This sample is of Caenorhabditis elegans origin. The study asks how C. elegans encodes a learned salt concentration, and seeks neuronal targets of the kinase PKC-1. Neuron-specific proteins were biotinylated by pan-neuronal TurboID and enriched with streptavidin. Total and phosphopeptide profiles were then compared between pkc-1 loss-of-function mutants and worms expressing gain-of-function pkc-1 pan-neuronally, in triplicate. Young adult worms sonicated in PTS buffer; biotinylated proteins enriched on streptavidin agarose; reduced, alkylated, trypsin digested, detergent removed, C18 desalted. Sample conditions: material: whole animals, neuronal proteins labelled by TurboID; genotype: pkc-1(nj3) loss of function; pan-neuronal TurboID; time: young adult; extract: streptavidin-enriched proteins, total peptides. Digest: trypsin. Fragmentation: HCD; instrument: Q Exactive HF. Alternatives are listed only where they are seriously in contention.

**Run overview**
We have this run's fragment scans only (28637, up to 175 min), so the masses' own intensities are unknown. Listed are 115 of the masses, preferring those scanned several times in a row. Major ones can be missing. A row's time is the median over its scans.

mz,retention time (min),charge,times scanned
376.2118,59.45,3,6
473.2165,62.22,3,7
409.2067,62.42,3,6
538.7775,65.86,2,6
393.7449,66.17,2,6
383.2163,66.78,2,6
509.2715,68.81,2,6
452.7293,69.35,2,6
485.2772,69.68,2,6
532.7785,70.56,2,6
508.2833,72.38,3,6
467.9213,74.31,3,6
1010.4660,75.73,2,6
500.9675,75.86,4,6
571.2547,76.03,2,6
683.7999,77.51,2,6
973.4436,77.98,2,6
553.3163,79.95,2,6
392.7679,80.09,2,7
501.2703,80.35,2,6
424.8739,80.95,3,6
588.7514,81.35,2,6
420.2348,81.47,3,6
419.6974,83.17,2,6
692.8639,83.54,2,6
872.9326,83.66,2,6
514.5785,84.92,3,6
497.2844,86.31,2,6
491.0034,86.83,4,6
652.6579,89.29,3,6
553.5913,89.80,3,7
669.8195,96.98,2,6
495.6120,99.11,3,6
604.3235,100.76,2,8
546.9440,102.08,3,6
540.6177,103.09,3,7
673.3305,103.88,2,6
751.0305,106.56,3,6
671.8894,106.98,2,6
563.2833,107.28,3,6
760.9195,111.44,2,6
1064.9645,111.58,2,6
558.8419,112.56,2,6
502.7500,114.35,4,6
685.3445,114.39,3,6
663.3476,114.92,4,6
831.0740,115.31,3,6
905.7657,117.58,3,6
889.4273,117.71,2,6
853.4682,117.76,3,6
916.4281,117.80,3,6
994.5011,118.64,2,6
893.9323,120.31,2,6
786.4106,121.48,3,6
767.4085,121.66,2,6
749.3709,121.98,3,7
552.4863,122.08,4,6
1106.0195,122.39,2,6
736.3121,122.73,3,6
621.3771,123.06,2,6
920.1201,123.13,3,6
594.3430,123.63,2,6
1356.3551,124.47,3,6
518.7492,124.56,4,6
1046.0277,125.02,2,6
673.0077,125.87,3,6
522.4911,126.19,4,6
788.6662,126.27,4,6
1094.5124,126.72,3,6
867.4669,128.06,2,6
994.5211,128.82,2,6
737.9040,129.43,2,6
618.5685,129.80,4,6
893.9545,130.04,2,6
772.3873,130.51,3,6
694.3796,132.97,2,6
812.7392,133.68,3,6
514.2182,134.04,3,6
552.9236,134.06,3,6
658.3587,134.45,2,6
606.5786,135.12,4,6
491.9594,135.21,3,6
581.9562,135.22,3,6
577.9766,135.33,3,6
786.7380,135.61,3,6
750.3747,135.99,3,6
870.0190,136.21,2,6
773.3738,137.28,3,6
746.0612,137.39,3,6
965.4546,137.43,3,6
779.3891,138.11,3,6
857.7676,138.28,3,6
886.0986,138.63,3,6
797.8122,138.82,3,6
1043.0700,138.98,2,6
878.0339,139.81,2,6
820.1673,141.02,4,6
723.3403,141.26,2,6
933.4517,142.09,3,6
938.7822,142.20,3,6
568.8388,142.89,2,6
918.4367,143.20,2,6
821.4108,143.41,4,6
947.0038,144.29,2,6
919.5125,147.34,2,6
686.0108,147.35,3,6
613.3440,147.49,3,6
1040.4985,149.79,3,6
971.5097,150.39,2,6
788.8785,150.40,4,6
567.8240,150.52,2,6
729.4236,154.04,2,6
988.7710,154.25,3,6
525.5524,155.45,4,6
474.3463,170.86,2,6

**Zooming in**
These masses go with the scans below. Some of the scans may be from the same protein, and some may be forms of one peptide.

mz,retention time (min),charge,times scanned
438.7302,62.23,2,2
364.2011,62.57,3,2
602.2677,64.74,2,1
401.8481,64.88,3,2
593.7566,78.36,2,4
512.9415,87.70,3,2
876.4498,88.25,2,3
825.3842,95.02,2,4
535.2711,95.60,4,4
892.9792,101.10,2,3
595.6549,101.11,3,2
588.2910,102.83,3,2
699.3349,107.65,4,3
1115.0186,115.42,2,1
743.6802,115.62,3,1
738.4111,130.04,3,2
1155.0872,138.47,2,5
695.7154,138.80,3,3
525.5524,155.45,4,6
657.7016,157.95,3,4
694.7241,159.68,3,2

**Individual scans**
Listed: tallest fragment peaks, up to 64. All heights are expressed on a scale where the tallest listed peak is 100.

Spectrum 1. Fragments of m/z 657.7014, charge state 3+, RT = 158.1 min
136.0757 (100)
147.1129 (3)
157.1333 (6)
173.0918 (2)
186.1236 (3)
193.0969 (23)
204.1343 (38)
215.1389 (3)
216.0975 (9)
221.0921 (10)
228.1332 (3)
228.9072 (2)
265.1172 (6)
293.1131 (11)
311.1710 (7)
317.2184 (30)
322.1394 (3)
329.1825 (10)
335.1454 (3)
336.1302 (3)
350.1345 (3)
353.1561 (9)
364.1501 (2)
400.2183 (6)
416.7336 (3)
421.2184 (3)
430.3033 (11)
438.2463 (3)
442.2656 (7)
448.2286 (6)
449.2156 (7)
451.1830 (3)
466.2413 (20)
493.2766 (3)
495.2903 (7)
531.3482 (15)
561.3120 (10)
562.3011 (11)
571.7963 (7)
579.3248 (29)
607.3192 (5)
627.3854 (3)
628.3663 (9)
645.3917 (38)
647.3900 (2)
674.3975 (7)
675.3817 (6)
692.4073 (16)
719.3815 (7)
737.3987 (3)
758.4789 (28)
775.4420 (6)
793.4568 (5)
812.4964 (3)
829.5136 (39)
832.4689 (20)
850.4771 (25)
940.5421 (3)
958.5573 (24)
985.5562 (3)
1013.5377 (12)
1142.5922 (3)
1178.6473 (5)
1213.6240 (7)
Peaks accounted for: 136.0757 is imm Y, 829.5136 is y8, 645.3917 is y6, 204.1343 is y2, 317.2184 is y3, 579.3248 is b5, 758.4789 is y7, 850.4771 is b8, 958.5573 is y9, 193.0969 is GY-CO internal, 466.2413 is b4, 832.4689 is b8-H2O, 692.4073 is b6, 531.3482 is y5, 1013.5377 is b9, 293.1131 is YE internal, 430.3033 is y4, 562.3011 is b5-NH3, 329.1825 is LNT internal, 561.3120 is y10^2, 221.0921 is GY internal, 353.1561 is b3, 628.3663 is y6-NH3, 216.0975 is b2, 674.3975 is b6-H2O, 1213.6240 is b11, 311.1710 is LNT-H2O internal, 442.2656 is LNTL internal, 571.7963 is b10^2, 449.2156 is b4-NH3, 400.2183 is ALNT internal, 265.1172 is YE-CO internal, 775.4420 is b7-H2O, 675.3817 is b6-NH3, 448.2286 is b4-H2O, 1178.6473 is y11, 793.4568 is b7, 607.3192 is b11^2, 215.1389 is LT internal, 336.1302 is b3-NH3, 940.5421 is y9-H2O, 147.1129 is y1, 228.1332 is LN internal, 186.1236 is y2-H2O, 438.2463 is a4, 1142.5922 is b10, 627.3854 is y6-H2O, 416.7336 is b8-H2O^2, 335.1454 is b3-H2O, 812.4964 is y8-NH3, 350.1345 is GYE internal, 322.1394 is TGY internal, 451.1830 is TGYE internal, 364.1501 is YEA internal
Assignment: QSHLILTGYEALNTLLGK, near certain, 99%

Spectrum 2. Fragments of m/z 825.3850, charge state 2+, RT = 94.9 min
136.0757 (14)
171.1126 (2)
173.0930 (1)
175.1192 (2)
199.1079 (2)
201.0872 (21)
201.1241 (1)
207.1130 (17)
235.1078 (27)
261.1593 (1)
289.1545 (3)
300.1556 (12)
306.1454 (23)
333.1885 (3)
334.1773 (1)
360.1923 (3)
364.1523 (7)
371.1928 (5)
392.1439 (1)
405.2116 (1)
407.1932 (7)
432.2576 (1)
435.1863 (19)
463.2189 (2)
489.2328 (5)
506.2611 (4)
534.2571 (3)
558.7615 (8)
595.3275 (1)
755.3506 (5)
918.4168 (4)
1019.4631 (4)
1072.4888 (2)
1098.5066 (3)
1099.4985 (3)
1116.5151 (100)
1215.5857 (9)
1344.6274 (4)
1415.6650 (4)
Peaks accounted for: 1116.5151 is y9, 235.1078 is b2, 306.1454 is b3, 201.0872 is AE internal, 435.1863 is b4, 207.1130 is a2, 136.0757 is imm Y, 300.1556 is AEV internal, 1215.5857 is y10, 558.7615 is y9^2, 407.1932 is a4, 364.1523 is YAE internal, 755.3506 is y6, 918.4168 is y7, 1344.6274 is y11, 506.2611 is a5, 1415.6650 is y12, 1019.4631 is y8, 1099.4985 is y9-NH3, 534.2571 is b5, 1098.5066 is y9-H2O, 333.1885 is y3, 171.1126 is PT-CO internal, 463.2189 is YAEV internal, 199.1079 is PT internal, 175.1192 is y1, 173.0930 is AE-CO internal, 201.1241 is VT internal, 432.2576 is y4
Assignment: AYAEVPTYC(+57.02)YVTGR, near certain, 99%

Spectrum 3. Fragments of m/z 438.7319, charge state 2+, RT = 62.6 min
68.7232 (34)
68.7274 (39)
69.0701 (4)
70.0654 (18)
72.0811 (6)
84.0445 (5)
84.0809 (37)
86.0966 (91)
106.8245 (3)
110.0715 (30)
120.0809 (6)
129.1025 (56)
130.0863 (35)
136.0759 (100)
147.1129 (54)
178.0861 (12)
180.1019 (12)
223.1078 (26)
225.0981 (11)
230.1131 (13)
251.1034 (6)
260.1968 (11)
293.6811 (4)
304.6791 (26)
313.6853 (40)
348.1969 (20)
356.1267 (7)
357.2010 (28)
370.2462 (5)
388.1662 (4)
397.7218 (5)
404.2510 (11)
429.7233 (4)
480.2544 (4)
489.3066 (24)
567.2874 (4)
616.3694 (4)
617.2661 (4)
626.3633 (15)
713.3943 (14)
Peaks accounted for: 136.0759 is imm Y, 86.0966 is imm L/I, 129.1025 is y1-H2O, 147.1129 is y1, 313.6853 is y5^2, 84.0809 is imm K-NH3, 130.0863 is y1-NH3, 110.0715 is imm H, 357.2010 is y6^2, 223.1078 is a2, 304.6791 is y5-H2O^2, 489.3066 is y4, 348.1969 is y6-H2O^2, 626.3633 is y5, 713.3943 is y6, 230.1131 is TQ internal, 225.0981 is SH internal, 260.1968 is y2, 251.1034 is b2, 84.0445 is imm Q-NH3, 370.2462 is y3-H2O, 429.7233 is p-H2O^2, 388.1662 is b3, 480.2544 is HTQI internal, 617.2661 is b5
Assignment: YSHTQIK, very likely, 95%

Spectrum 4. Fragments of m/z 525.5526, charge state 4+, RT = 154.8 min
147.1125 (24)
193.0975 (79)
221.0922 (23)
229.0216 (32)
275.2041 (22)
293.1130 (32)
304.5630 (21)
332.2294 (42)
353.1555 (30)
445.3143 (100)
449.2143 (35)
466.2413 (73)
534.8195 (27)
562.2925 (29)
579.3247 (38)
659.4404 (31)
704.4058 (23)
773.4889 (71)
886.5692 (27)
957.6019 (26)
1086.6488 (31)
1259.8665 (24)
Compared with scan 1, this peptide measures about 128.10 Da heavier. The peaks in common include that scan's b3, b4, b5 and y1. Moved by the same mass: that scan's y2 to 332.2294 (y3 here), y3 to 445.3143 (y4 here), y5 to 659.4404 (y6 here), y6 to 773.4889 (y7 here), y7 to 886.5692 (y8 here).
Peaks accounted for: 445.3143 is y4, 193.0975 is GY-CO internal, 466.2413 is b4, 773.4889 is y7, 332.2294 is y3, 579.3247 is b5, 449.2143 is b4-NH3, 293.1130 is YE internal, 659.4404 is y6, 1086.6488 is y10, 353.1555 is b3, 562.2925 is b5-NH3, 534.8195 is y10-H2O^2, 886.5692 is y8, 957.6019 is y9, 147.1125 is y1, 704.4058 is y13^2, 221.0922 is GY internal, 275.2041 is y2
Assignment: QSHLILTGYEALNTLLGKK, near certain, 99%

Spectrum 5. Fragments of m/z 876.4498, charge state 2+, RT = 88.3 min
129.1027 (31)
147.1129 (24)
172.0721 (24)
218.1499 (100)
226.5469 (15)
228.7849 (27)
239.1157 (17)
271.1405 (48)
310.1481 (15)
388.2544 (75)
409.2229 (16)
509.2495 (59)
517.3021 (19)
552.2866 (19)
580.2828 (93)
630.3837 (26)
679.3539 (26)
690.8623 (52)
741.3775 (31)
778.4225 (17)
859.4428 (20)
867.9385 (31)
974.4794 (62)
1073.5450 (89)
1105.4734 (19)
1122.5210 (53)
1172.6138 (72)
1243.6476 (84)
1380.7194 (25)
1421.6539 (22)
Peaks accounted for: 218.1499 is y2, 580.2828 is b6, 1073.5450 is y10, 1243.6476 is y12, 388.2544 is y4, 1172.6138 is y11, 974.4794 is y9, 509.2495 is b5, 1122.5210 is b11, 690.8623 is y13^2, 271.1405 is b3, 741.3775 is y14^2, 129.1027 is y1-H2O, 867.9385 is p-NH3^2, 679.3539 is b7, 630.3837 is y6, 1380.7194 is y13, 172.0721 is b2, 147.1129 is y1, 1421.6539 is b14, 859.4428 is y8, 1105.4734 is b11-NH3, 517.3021 is y5, 552.2866 is a6, 778.4225 is b8, 239.1157 is TH internal, 409.2229 is VTHA internal
Assignment: NGVTHAVVDNDLEGIAK, near certain, 99%

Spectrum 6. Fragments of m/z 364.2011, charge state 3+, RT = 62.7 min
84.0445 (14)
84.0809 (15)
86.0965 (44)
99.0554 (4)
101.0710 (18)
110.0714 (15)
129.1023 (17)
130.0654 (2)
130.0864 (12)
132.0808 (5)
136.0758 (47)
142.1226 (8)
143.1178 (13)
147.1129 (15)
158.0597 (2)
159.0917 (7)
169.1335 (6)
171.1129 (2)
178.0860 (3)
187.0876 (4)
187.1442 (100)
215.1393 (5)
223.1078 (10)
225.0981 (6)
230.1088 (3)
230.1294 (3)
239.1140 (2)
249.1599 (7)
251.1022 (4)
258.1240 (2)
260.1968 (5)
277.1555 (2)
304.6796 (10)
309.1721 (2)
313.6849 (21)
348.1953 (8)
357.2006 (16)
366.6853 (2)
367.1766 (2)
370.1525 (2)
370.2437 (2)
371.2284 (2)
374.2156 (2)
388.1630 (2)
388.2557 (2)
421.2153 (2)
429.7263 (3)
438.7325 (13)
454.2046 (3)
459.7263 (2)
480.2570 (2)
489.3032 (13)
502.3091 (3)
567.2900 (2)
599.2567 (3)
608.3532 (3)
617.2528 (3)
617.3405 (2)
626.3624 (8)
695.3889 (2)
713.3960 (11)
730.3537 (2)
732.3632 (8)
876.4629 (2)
Against scan 3, this peptide measures about 214.13 Da heavier. The peaks in common include scan 3's y1, y2, y4, y5, y5^2, y6 and y6^2.
Peaks accounted for: 187.1442 is a2, 136.0758 is imm Y, 86.0965 is imm L/I, 313.6849 is y5^2, 101.0710 is imm Q, 129.1023 is y1-H2O, 357.2006 is y6^2, 147.1129 is y1, 110.0714 is imm H, 84.0809 is imm K-NH3, 84.0445 is imm Q-NH3, 438.7325 is y7^2, 489.3032 is y4, 130.0864 is y1-NH3, 713.3960 is y6, 223.1078 is YS-CO internal, 304.6796 is y5-H2O^2, 626.3624 is y5, 348.1953 is y6-H2O^2, 249.1599 is IY-CO internal, 225.0981 is SH internal, 215.1393 is b2, 260.1968 is y2, 251.1022 is YS internal, 429.7263 is y7-H2O^2, 454.2046 is SHTQ internal, 608.3532 is y5-H2O, 239.1140 is HT internal, 370.1525 is YSH-H2O internal, 876.4629 is y7, 388.2557 is y3, 480.2570 is HTQI internal, 370.2437 is y3-H2O, 695.3889 is y6-H2O, 388.1630 is YSH internal, 371.2284 is y3-NH3, 277.1555 is IY internal
Assignment: TIYSHTQIK, near certain, 99%

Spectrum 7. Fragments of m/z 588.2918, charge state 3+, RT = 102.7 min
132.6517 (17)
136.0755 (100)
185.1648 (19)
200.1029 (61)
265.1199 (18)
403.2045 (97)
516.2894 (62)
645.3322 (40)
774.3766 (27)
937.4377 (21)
Peaks accounted for: 136.0755 is imm Y, 403.2045 is y4, 516.2894 is y5, 200.1029 is b2, 645.3322 is y6, 774.3766 is y7, 937.4377 is y8
Assignment: AQIEGEVVYEELGNGR, very likely, 90%

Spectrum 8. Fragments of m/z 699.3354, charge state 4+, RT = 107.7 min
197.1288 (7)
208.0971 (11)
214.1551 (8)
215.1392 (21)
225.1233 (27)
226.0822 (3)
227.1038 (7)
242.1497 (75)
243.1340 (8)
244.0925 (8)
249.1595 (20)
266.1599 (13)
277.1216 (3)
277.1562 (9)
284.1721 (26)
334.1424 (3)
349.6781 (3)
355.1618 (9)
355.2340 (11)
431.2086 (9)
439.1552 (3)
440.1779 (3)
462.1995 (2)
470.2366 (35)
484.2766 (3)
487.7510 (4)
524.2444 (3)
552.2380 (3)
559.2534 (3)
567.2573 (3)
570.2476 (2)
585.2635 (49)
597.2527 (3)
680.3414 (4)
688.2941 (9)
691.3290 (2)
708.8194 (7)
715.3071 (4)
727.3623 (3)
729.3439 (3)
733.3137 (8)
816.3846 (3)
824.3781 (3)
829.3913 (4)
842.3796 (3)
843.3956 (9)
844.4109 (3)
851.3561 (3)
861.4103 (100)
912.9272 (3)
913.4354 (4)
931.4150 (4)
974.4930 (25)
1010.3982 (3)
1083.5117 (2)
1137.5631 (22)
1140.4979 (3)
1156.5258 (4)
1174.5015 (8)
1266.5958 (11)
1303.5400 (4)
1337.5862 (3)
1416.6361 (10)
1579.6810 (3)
Peaks accounted for: 861.4103 is y7, 242.1497 is b2, 585.2635 is y5, 470.2366 is y4, 225.1233 is b2-NH3, 284.1721 is y2, 974.4930 is y8, 1137.5631 is y9, 215.1392 is LE-CO internal, 249.1595 is YI-CO internal, 266.1599 is y2-H2O, 355.2340 is b3, 1266.5958 is y10, 355.1618 is PEQ internal, 431.2086 is y7^2, 277.1562 is YI internal, 843.3956 is y7-H2O, 688.2941 is PEQGFE internal, 244.0925 is EN internal, 243.1340 is LE internal, 214.1551 is a2, 227.1038 is PE internal, 913.4354 is y15^2 iso1, 829.3913 is b14^2, 487.7510 is y8^2, 680.3414 is y6-H2O, 439.1552 is DGEH internal, 912.9272 is y15^2, 226.0822 is EN-H2O internal, 824.3781 is b7-H2O, 484.2766 is b4, 727.3623 is b6, 349.6781 is y6^2, 559.2534 is PEQGF internal, 334.1424 is GFE internal, 567.2573 is y5-H2O, 462.1995 is EQGF internal, 691.3290 is b12^2
Assignment: LQLENEDKPEQGFEYIYIDGEHK, near certain, 99%

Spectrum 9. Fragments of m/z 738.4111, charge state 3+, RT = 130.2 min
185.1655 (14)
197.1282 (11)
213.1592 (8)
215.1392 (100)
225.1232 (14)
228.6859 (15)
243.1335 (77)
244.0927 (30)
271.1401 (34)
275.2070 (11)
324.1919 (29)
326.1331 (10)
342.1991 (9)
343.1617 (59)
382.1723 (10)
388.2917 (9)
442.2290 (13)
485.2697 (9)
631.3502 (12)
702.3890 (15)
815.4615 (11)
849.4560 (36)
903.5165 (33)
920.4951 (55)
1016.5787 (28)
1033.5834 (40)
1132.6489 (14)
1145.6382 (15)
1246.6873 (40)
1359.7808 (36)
Peaks accounted for: 215.1392 is a2, 243.1335 is b2, 1246.6873 is y11, 1033.5834 is y19-H2O^2, 1359.7808 is y12, 271.1401 is NGV internal, 903.5165 is y8, 244.0927 is EN internal, 324.1919 is b3-H2O, 1145.6382 is y10, 185.1655 is LV-CO internal, 225.1232 is b2-H2O, 275.2070 is y2, 815.4615 is y15^2, 342.1991 is b3, 388.2917 is y3, 213.1592 is LV internal
Assignment: ELVLENGVLTEISDAEILKK, near certain, 99%

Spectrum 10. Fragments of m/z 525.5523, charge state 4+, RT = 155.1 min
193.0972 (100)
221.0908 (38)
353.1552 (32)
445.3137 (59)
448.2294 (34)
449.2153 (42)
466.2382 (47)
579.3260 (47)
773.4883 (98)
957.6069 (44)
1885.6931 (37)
Same precursor as scan 4 and at about the same time. Shared peaks include scan 4's b3, b4, b5, y4, y7 and y9.
Peaks accounted for: 193.0972 is GY-CO internal, 773.4883 is y7, 445.3137 is y4, 466.2382 is b4, 579.3260 is b5, 957.6069 is y9, 449.2153 is b4-NH3, 221.0908 is GY internal, 448.2294 is b4-H2O, 353.1552 is b3
Assignment: QSHLILTGYEALNTLLGKK, very likely, 90%

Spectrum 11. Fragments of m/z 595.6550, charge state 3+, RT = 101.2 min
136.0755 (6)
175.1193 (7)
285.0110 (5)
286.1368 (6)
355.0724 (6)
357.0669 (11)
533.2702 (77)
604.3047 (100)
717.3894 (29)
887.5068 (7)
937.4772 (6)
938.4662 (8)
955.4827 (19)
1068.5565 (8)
Peaks accounted for: 604.3047 is y6, 533.2702 is y5, 717.3894 is y7, 955.4827 is b10, 1068.5565 is b11, 938.4662 is b10-NH3, 175.1193 is y1, 887.5068 is y9, 937.4772 is b10-H2O
Assignment: IGVENLQGSGLIAGETAR, very likely, 90%

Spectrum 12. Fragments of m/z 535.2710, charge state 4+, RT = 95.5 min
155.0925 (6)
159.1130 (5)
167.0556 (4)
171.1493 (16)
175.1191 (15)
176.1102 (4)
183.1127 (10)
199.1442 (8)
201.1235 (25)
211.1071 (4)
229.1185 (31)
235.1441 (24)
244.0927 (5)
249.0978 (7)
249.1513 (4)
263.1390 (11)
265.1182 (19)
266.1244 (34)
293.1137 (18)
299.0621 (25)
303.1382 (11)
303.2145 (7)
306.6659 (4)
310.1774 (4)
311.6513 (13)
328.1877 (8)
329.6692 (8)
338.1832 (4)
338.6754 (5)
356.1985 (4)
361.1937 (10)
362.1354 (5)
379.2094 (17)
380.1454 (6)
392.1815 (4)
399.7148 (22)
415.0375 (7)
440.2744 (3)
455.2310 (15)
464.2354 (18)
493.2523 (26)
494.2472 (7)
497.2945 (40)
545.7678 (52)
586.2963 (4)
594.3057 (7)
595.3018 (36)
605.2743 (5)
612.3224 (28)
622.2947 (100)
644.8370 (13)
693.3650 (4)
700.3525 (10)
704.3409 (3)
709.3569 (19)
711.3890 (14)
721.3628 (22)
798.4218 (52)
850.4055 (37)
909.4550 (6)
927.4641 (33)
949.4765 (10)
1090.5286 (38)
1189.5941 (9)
Peaks accounted for: 622.2947 is b5, 798.4218 is y7, 545.7678 is y9^2, 497.2945 is y4, 1090.5286 is y9, 850.4055 is b7, 595.3018 is y10^2, 266.1244 is b2, 927.4641 is y8, 229.1185 is EV internal, 612.3224 is y5, 493.2523 is b4, 201.1235 is EV-CO internal, 235.1441 is VY-CO internal, 721.3628 is b6, 399.7148 is y7^2, 265.1182 is YE-CO internal, 709.3569 is y12^2, 464.2354 is y8^2, 293.1137 is YE internal, 379.2094 is b3, 171.1493 is VV-CO internal, 175.1191 is y1, 455.2310 is y8-H2O^2, 711.3890 is y6, 311.6513 is b5^2, 644.8370 is y11^2, 303.1382 is b5-NH3^2, 263.1390 is VY internal, 700.3525 is y12-H2O^2, 949.4765 is b8, 1189.5941 is y10, 328.1877 is VEV internal, 199.1442 is VV internal, 303.2145 is y2, 249.0978 is b2-NH3, 594.3057 is y5-H2O, 909.4550 is y8-H2O, 380.1454 is YES internal, 362.1354 is YES-H2O internal, 244.0927 is NE internal, 605.2743 is b5-NH3, 356.1985 is y6^2, 211.1071 is EV-H2O internal, 392.1815 is VYE internal, 586.2963 is y10-H2O^2, 306.6659 is y5^2, 249.1513 is y4^2, 693.3650 is a6, 310.1774 is VEV-H2O internal, 440.2744 is y3, 704.3409 is b6-NH3
Assignment: HQINEVEVVYESVDGHKR, near certain, 99%

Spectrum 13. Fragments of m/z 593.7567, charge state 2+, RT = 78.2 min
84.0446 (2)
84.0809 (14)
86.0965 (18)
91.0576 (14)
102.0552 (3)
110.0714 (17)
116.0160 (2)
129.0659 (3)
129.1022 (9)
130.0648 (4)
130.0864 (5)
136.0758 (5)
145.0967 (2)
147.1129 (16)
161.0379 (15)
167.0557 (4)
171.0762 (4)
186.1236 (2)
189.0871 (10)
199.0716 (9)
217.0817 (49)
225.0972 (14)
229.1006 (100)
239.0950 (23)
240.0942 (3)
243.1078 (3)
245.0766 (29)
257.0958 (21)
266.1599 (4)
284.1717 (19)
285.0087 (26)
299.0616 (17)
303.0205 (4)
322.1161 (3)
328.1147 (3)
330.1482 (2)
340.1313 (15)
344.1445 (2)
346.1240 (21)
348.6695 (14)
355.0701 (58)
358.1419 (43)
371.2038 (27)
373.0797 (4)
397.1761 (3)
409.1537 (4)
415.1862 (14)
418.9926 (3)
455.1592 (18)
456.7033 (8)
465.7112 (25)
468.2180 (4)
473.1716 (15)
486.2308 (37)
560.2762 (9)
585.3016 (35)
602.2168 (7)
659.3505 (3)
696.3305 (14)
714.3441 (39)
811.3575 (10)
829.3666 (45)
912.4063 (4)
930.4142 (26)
Peaks accounted for: 229.1006 is a2, 217.0817 is TD internal, 829.3666 is y7, 358.1419 is b3, 714.3441 is y6, 486.2308 is y4, 585.3016 is y5, 245.0766 is DE internal, 371.2038 is y3, 930.4142 is y8, 465.7112 is y8^2, 257.0958 is b2, 346.1240 is TDE internal, 284.1717 is y2, 86.0965 is imm L/I, 455.1592 is b4-H2O, 110.0714 is imm H, 147.1129 is y1, 473.1716 is b4, 340.1313 is b3-H2O, 415.1862 is y7^2, 225.0972 is SH internal, 348.6695 is y6-H2O^2, 696.3305 is y6-H2O, 84.0809 is imm K-NH3, 811.3575 is y7-H2O, 189.0871 is TD-CO internal, 199.0716 is TD-H2O internal, 129.1022 is y1-H2O, 456.7033 is y8-H2O^2, 602.2168 is b5, 130.0864 is y1-NH3, 266.1599 is y2-H2O, 468.2180 is y4-H2O, 912.4063 is y8-H2O, 328.1147 is TDE-H2O internal, 102.0552 is imm E, 84.0446 is imm E-H2O, 330.1482 is a3, 344.1445 is DEV internal, 116.0160 is a1
Assignment: C(+39.99)ITDEVDSHK, likely, 75%

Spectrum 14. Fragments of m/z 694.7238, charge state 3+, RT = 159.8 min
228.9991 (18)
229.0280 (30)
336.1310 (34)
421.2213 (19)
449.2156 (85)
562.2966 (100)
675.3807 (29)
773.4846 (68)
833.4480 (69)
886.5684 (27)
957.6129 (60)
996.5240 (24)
Compared with scan 10, the neutral mass is about 17.03 Da lighter. The peaks in common include scan 10's y7 and y9. Moved by the same mass: scan 10's b3 to 336.1310, b4 to 449.2156, b5 to 562.2966.
Peaks accounted for: 562.2966 is b5, 449.2156 is b4, 833.4480 is b8, 773.4846 is y7, 957.6129 is y9, 336.1310 is b3, 675.3807 is b6, 886.5684 is y8, 996.5240 is b9, 421.2213 is a4
Assignment: (-17.03)-QSHLILTGYEALNTLLGKK, near certain, 99%

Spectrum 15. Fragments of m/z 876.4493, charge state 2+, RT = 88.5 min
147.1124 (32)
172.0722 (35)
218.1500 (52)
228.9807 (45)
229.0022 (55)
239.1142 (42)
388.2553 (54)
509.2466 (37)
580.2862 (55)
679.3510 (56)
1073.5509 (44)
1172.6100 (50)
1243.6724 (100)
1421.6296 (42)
Same precursor as scan 5 and at about the same time. Recurring here: scan 5's b6, b7, y1, y2, y4, y10, y11 and y12.
Peaks accounted for: 1243.6724 is y12, 679.3510 is b7, 580.2862 is b6, 388.2553 is y4, 218.1500 is y2, 1172.6100 is y11, 1073.5509 is y10, 239.1142 is TH internal, 509.2466 is b5, 172.0722 is b2, 147.1124 is y1
Assignment: NGVTHAVVDNDLEGIAK, very likely, 90%

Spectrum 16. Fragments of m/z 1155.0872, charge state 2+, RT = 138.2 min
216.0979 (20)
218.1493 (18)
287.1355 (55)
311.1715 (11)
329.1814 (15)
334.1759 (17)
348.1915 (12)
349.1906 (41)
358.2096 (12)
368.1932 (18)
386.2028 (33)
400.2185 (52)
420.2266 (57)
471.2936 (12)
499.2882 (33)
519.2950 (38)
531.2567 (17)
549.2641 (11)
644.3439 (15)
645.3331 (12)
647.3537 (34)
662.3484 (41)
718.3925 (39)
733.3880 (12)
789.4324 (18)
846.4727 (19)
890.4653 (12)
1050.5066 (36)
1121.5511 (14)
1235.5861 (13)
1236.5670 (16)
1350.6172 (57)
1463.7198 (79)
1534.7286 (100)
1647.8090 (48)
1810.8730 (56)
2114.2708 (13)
Peaks accounted for: 1534.7286 is y15, 420.2266 is y4, 1350.6172 is y13, 1810.8730 is y17, 287.1355 is SQA internal, 400.2185 is b4, 1647.8090 is y16, 349.1906 is y3, 662.3484 is b6, 718.3925 is y7, 519.2950 is y5, 1050.5066 is y10, 647.3537 is y6, 499.2882 is b5, 386.2028 is SQAV internal, 216.0979 is SQ internal, 846.4727 is b8, 218.1493 is y2, 789.4324 is y8, 334.1759 is AVY internal, 329.1814 is b3, 644.3439 is b6-H2O, 1121.5511 is y11, 1235.5861 is y12, 890.4653 is y9, 471.2936 is a5, 645.3331 is b6-NH3, 348.1915 is YLA internal, 311.1715 is b3-H2O
Assignment: ISQAVYLALDNAC(+57.02)TAAQVAMAK, near certain, 99%

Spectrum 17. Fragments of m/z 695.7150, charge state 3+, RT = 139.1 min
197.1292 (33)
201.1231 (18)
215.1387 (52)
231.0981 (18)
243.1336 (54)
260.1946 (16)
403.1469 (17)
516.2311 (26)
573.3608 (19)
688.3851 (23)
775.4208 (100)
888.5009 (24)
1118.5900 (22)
Against scan 9, this peptide measures about 128.09 Da lighter. Recurring here: that scan's b2. Shifted by that mass: that scan's y8 to 775.4208 (y7 here), y11 to 1118.5900 (y10 here).
Peaks accounted for: 775.4208 is y7, 243.1336 is b2, 215.1387 is a2, 888.5009 is y8, 688.3851 is y6, 1118.5900 is y10, 573.3608 is y5, 231.0981 is TE internal, 201.1231 is IS internal, 403.1469 is SDAE internal, 260.1946 is y2
Assignment: ELVLENGVLTEISDAEILK, very likely, 90%

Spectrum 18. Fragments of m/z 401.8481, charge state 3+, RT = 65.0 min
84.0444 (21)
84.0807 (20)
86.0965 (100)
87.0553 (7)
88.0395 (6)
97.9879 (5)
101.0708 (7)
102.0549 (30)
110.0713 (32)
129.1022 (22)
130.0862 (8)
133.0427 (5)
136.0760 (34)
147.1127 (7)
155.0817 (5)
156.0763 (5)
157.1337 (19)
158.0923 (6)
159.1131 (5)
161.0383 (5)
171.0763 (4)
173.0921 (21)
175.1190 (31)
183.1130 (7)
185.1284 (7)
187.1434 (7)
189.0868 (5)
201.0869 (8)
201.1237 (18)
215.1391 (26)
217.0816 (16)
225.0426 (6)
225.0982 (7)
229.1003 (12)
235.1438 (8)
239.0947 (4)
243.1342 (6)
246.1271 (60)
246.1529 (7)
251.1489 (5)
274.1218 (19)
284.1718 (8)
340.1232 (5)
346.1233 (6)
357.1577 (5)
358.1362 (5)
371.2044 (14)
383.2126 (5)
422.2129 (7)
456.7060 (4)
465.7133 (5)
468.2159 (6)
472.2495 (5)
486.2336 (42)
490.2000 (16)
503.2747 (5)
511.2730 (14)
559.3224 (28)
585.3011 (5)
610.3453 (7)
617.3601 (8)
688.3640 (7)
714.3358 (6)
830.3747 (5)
Peaks accounted for: 86.0965 is imm L/I, 246.1271 is a2, 486.2336 is y4, 110.0713 is imm H, 102.0549 is imm E, 215.1391 is IT internal, 129.1022 is y1-H2O, 84.0444 is imm E-H2O, 84.0807 is imm K-NH3, 274.1218 is b2, 217.0816 is TD internal, 490.2000 is b4, 371.2044 is y3, 284.1718 is y2, 130.0862 is y1-NH3, 147.1127 is y1, 187.1434 is IT-CO internal, 225.0982 is SH internal, 88.0395 is imm D, 346.1233 is TDE internal, 714.3358 is y6, 468.2159 is y4-H2O, 133.0427 is a1, 357.1577 is b3-H2O, 585.3011 is y5, 465.7133 is y8^2, 189.0868 is TD-CO internal, 340.1232 is DSH internal, 456.7060 is y8-H2O^2
Assignment: C(+57.02)ITDEVDSHK, near certain, 99%

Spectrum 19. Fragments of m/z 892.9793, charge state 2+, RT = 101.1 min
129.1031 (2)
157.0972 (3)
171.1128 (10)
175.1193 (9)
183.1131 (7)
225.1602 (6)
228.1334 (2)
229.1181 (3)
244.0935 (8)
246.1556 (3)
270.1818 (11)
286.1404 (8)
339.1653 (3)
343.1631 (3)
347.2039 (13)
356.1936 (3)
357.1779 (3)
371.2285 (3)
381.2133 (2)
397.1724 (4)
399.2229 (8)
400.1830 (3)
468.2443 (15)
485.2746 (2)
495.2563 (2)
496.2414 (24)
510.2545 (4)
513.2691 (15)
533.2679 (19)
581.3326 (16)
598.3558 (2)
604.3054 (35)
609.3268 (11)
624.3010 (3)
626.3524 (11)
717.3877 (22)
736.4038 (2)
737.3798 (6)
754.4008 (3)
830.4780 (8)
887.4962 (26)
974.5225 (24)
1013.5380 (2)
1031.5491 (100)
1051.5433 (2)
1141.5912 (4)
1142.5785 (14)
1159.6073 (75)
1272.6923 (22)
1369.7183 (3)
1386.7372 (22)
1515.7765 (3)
The same neutral mass as scan 11, at another charge and at about the same time. Shared peaks include that scan's y1, y5, y6, y7 and y9.
Peaks accounted for: 1031.5491 is y11, 1159.6073 is y12, 604.3054 is y6, 887.4962 is y9, 974.5225 is y10, 496.2414 is b5-NH3, 1272.6923 is y13, 717.3877 is y7, 1386.7372 is y14, 533.2679 is y5, 513.2691 is b5, 1142.5785 is y12-NH3, 347.2039 is y3, 626.3524 is b6, 270.1818 is b3, 609.3268 is b6-NH3, 171.1128 is b2, 175.1193 is y1, 244.0935 is EN internal, 399.2229 is b4, 830.4780 is y8, 286.1404 is GVE internal, 737.3798 is b7-NH3, 1141.5912 is y12-H2O, 357.1779 is ENL internal, 229.1181 is VE internal, 339.1653 is ENL-H2O internal, 356.1936 is NLQ internal, 1515.7765 is y15, 157.0972 is GV internal, 246.1556 is y2, 371.2285 is a4, 343.1631 is VEN internal, 1369.7183 is y14-NH3, 400.1830 is GVEN internal, 485.2746 is a5, 495.2563 is b5-H2O, 1051.5433 is b11-NH3, 129.1031 is GV-CO internal, 598.3558 is a6, 381.2133 is b4-H2O, 1013.5380 is y11-H2O, 736.4038 is b7-H2O, 228.1334 is NL internal
Assignment: IGVENLQGSGLIAGETAR, near certain, 99%

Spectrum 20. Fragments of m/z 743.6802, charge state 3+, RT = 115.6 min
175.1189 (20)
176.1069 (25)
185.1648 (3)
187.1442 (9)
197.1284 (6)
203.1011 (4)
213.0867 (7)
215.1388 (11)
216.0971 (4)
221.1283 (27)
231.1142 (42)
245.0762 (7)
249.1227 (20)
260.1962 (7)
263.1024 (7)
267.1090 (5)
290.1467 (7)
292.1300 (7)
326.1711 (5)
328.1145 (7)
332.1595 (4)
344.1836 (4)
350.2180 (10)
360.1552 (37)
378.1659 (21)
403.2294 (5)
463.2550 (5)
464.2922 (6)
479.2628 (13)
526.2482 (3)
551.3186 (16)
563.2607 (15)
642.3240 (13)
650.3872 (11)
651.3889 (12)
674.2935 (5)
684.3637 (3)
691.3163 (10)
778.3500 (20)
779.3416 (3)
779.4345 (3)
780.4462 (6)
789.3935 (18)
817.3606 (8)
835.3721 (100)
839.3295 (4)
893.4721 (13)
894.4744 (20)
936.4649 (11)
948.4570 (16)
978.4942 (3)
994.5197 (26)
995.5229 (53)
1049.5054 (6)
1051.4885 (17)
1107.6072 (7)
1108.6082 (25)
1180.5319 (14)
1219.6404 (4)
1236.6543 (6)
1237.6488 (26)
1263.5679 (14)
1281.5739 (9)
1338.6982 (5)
Peaks accounted for: 835.3721 is y7, 778.3500 is y6, 175.1189 is y1, 789.3935 is b6, 1051.4885 is b8, 948.4570 is y8, 563.2607 is y4, 1263.5679 is b10-H2O, 1180.5319 is b9, 642.3240 is b5, 479.2628 is b4, 936.4649 is b7, 350.2180 is b3, 691.3163 is y5, 1281.5739 is b10, 817.3606 is y7-H2O, 290.1467 is y2, 1049.5054 is y9, 403.2294 is y3, 326.1711 is ETI-H2O internal, 674.2935 is y5-NH3, 344.1836 is ETI internal, 526.2482 is b8^2, 185.1648 is a2
Assignment: VIHEYFFDETIGSQC(+57.02)LDR, near certain, 99%
Probable second peptide in the scan: FTEITNEVSGFIK, 2+, precursor 742.88. Ions: 249.1227 is b2, 260.1962 is y2, 378.1659 is b3, 551.3186 is y5, 650.3872 is y6, 779.4345 is y7, 893.4721 is y8, 994.5197 is y9, 1107.6072 is y10, 1236.6543 is y11

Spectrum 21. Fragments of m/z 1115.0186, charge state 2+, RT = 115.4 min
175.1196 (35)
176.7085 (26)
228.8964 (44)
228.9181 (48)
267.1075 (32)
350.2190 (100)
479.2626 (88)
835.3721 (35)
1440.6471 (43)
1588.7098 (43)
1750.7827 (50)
The same neutral mass as scan 20, at another charge and at about the same time. Shared peaks include scan 20's b3, b4, y1 and y7.
Peaks accounted for: 350.2190 is b3, 479.2626 is b4, 1750.7827 is y14, 1440.6471 is y12, 835.3721 is y7, 175.1196 is y1, 267.1075 is HE internal
Assignment: VIHEYFFDETIGSQC(+57.02)LDR, very likely, 90%

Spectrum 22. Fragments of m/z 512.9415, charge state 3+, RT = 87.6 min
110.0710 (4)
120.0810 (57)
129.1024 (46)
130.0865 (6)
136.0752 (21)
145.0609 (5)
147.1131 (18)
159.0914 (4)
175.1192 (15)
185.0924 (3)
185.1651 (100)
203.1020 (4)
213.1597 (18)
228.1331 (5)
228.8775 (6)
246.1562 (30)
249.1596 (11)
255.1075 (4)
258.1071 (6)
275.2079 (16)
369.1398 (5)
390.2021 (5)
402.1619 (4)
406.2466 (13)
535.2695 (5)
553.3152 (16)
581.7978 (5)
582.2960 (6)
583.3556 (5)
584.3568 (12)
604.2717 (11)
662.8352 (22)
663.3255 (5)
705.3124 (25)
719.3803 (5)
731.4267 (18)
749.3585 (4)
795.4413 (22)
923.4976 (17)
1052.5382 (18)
Peaks accounted for: 185.1651 is a2, 120.0810 is imm F, 129.1024 is y1-H2O, 662.8352 is y11^2, 795.4413 is y6, 147.1131 is y1, 1052.5382 is y8, 213.1597 is b2, 923.4976 is y7, 553.3152 is y4, 275.2079 is y2, 406.2466 is y3, 258.1071 is QE internal, 582.2960 is y9-NH3^2, 130.0865 is y1-NH3, 719.3803 is y12^2, 581.7978 is y9-H2O^2, 145.0609 is GS internal, 390.2021 is LEF internal, 402.1619 is GSQE internal
Assignment: VIGSQEQLEFMKK, near certain, 99%

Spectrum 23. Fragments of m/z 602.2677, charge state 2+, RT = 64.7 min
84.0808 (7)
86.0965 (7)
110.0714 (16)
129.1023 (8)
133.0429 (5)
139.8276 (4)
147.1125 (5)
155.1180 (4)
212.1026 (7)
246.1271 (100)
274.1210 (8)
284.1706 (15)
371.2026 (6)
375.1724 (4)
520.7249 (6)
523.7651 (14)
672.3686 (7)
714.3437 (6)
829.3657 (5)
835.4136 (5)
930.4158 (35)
Same neutral mass as scan 18, in a different charge state and at about the same time. Recurring here: scan 18's b2, y1, y2, y3 and y6.
Peaks accounted for: 246.1271 is a2, 930.4158 is y8, 110.0714 is imm H, 284.1706 is y2, 274.1210 is b2, 129.1023 is y1-H2O, 84.0808 is imm K-NH3, 86.0965 is imm L/I, 371.2026 is y3, 714.3437 is y6, 147.1125 is y1, 133.0429 is a1, 829.3657 is y7, 375.1724 is b3
Assignment: C(+57.02)ITDEVDSHK, near certain, 99%

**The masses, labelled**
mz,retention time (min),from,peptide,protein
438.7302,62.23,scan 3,YSHTQIK,pod-2
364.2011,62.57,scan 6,TIYSHTQIK,pod-2
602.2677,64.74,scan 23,C(+57.02)ITDEVDSHK,pod-2
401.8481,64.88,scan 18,C(+57.02)ITDEVDSHK,pod-2
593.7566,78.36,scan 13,C(+39.99)ITDEVDSHK (uncertain),"pod-2, if the peptide is right"
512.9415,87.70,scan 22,VIGSQEQLEFMKK,pod-2
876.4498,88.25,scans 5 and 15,NGVTHAVVDNDLEGIAK,pod-2
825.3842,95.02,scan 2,AYAEVPTYC(+57.02)YVTGR,pod-2
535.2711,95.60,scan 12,HQINEVEVVYESVDGHKR,pod-2
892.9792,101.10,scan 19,IGVENLQGSGLIAGETAR,pod-2
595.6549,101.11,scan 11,IGVENLQGSGLIAGETAR,pod-2
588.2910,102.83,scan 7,AQIEGEVVYEELGNGR,pod-2
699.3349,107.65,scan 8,LQLENEDKPEQGFEYIYIDGEHK,pod-2
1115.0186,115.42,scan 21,VIHEYFFDETIGSQC(+57.02)LDR,pod-2
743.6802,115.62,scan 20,VIHEYFFDETIGSQC(+57.02)LDR,pod-2
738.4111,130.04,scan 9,ELVLENGVLTEISDAEILKK,pod-2
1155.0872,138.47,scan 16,ISQAVYLALDNAC(+57.02)TAAQVAMAK,pod-2
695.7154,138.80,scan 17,ELVLENGVLTEISDAEILK,pod-2
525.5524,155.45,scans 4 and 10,QSHLILTGYEALNTLLGKK,pod-2
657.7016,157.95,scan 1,QSHLILTGYEALNTLLGK,pod-2
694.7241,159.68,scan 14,(-17.03)-QSHLILTGYEALNTLLGKK,pod-2

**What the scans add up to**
- Scans 1, 2, 3, 4, 5, 6, 7, 8, 9, 10, 11, 12, 14, 15, 16, 17, 18, 19, 20, 21, 22 and 23: 16 peptides of Acetyl-CoA carboxylase (pod-2, H2L0M0). These scans cover residues 980-988, 1083-1100, 1316-1337, 1363-1385, 1391-1408, 1499-1518, 1606-1644, 1658-1689, 1709-1727 and 1744-1760 of its 2165 residues. Scan 13 may belong here too.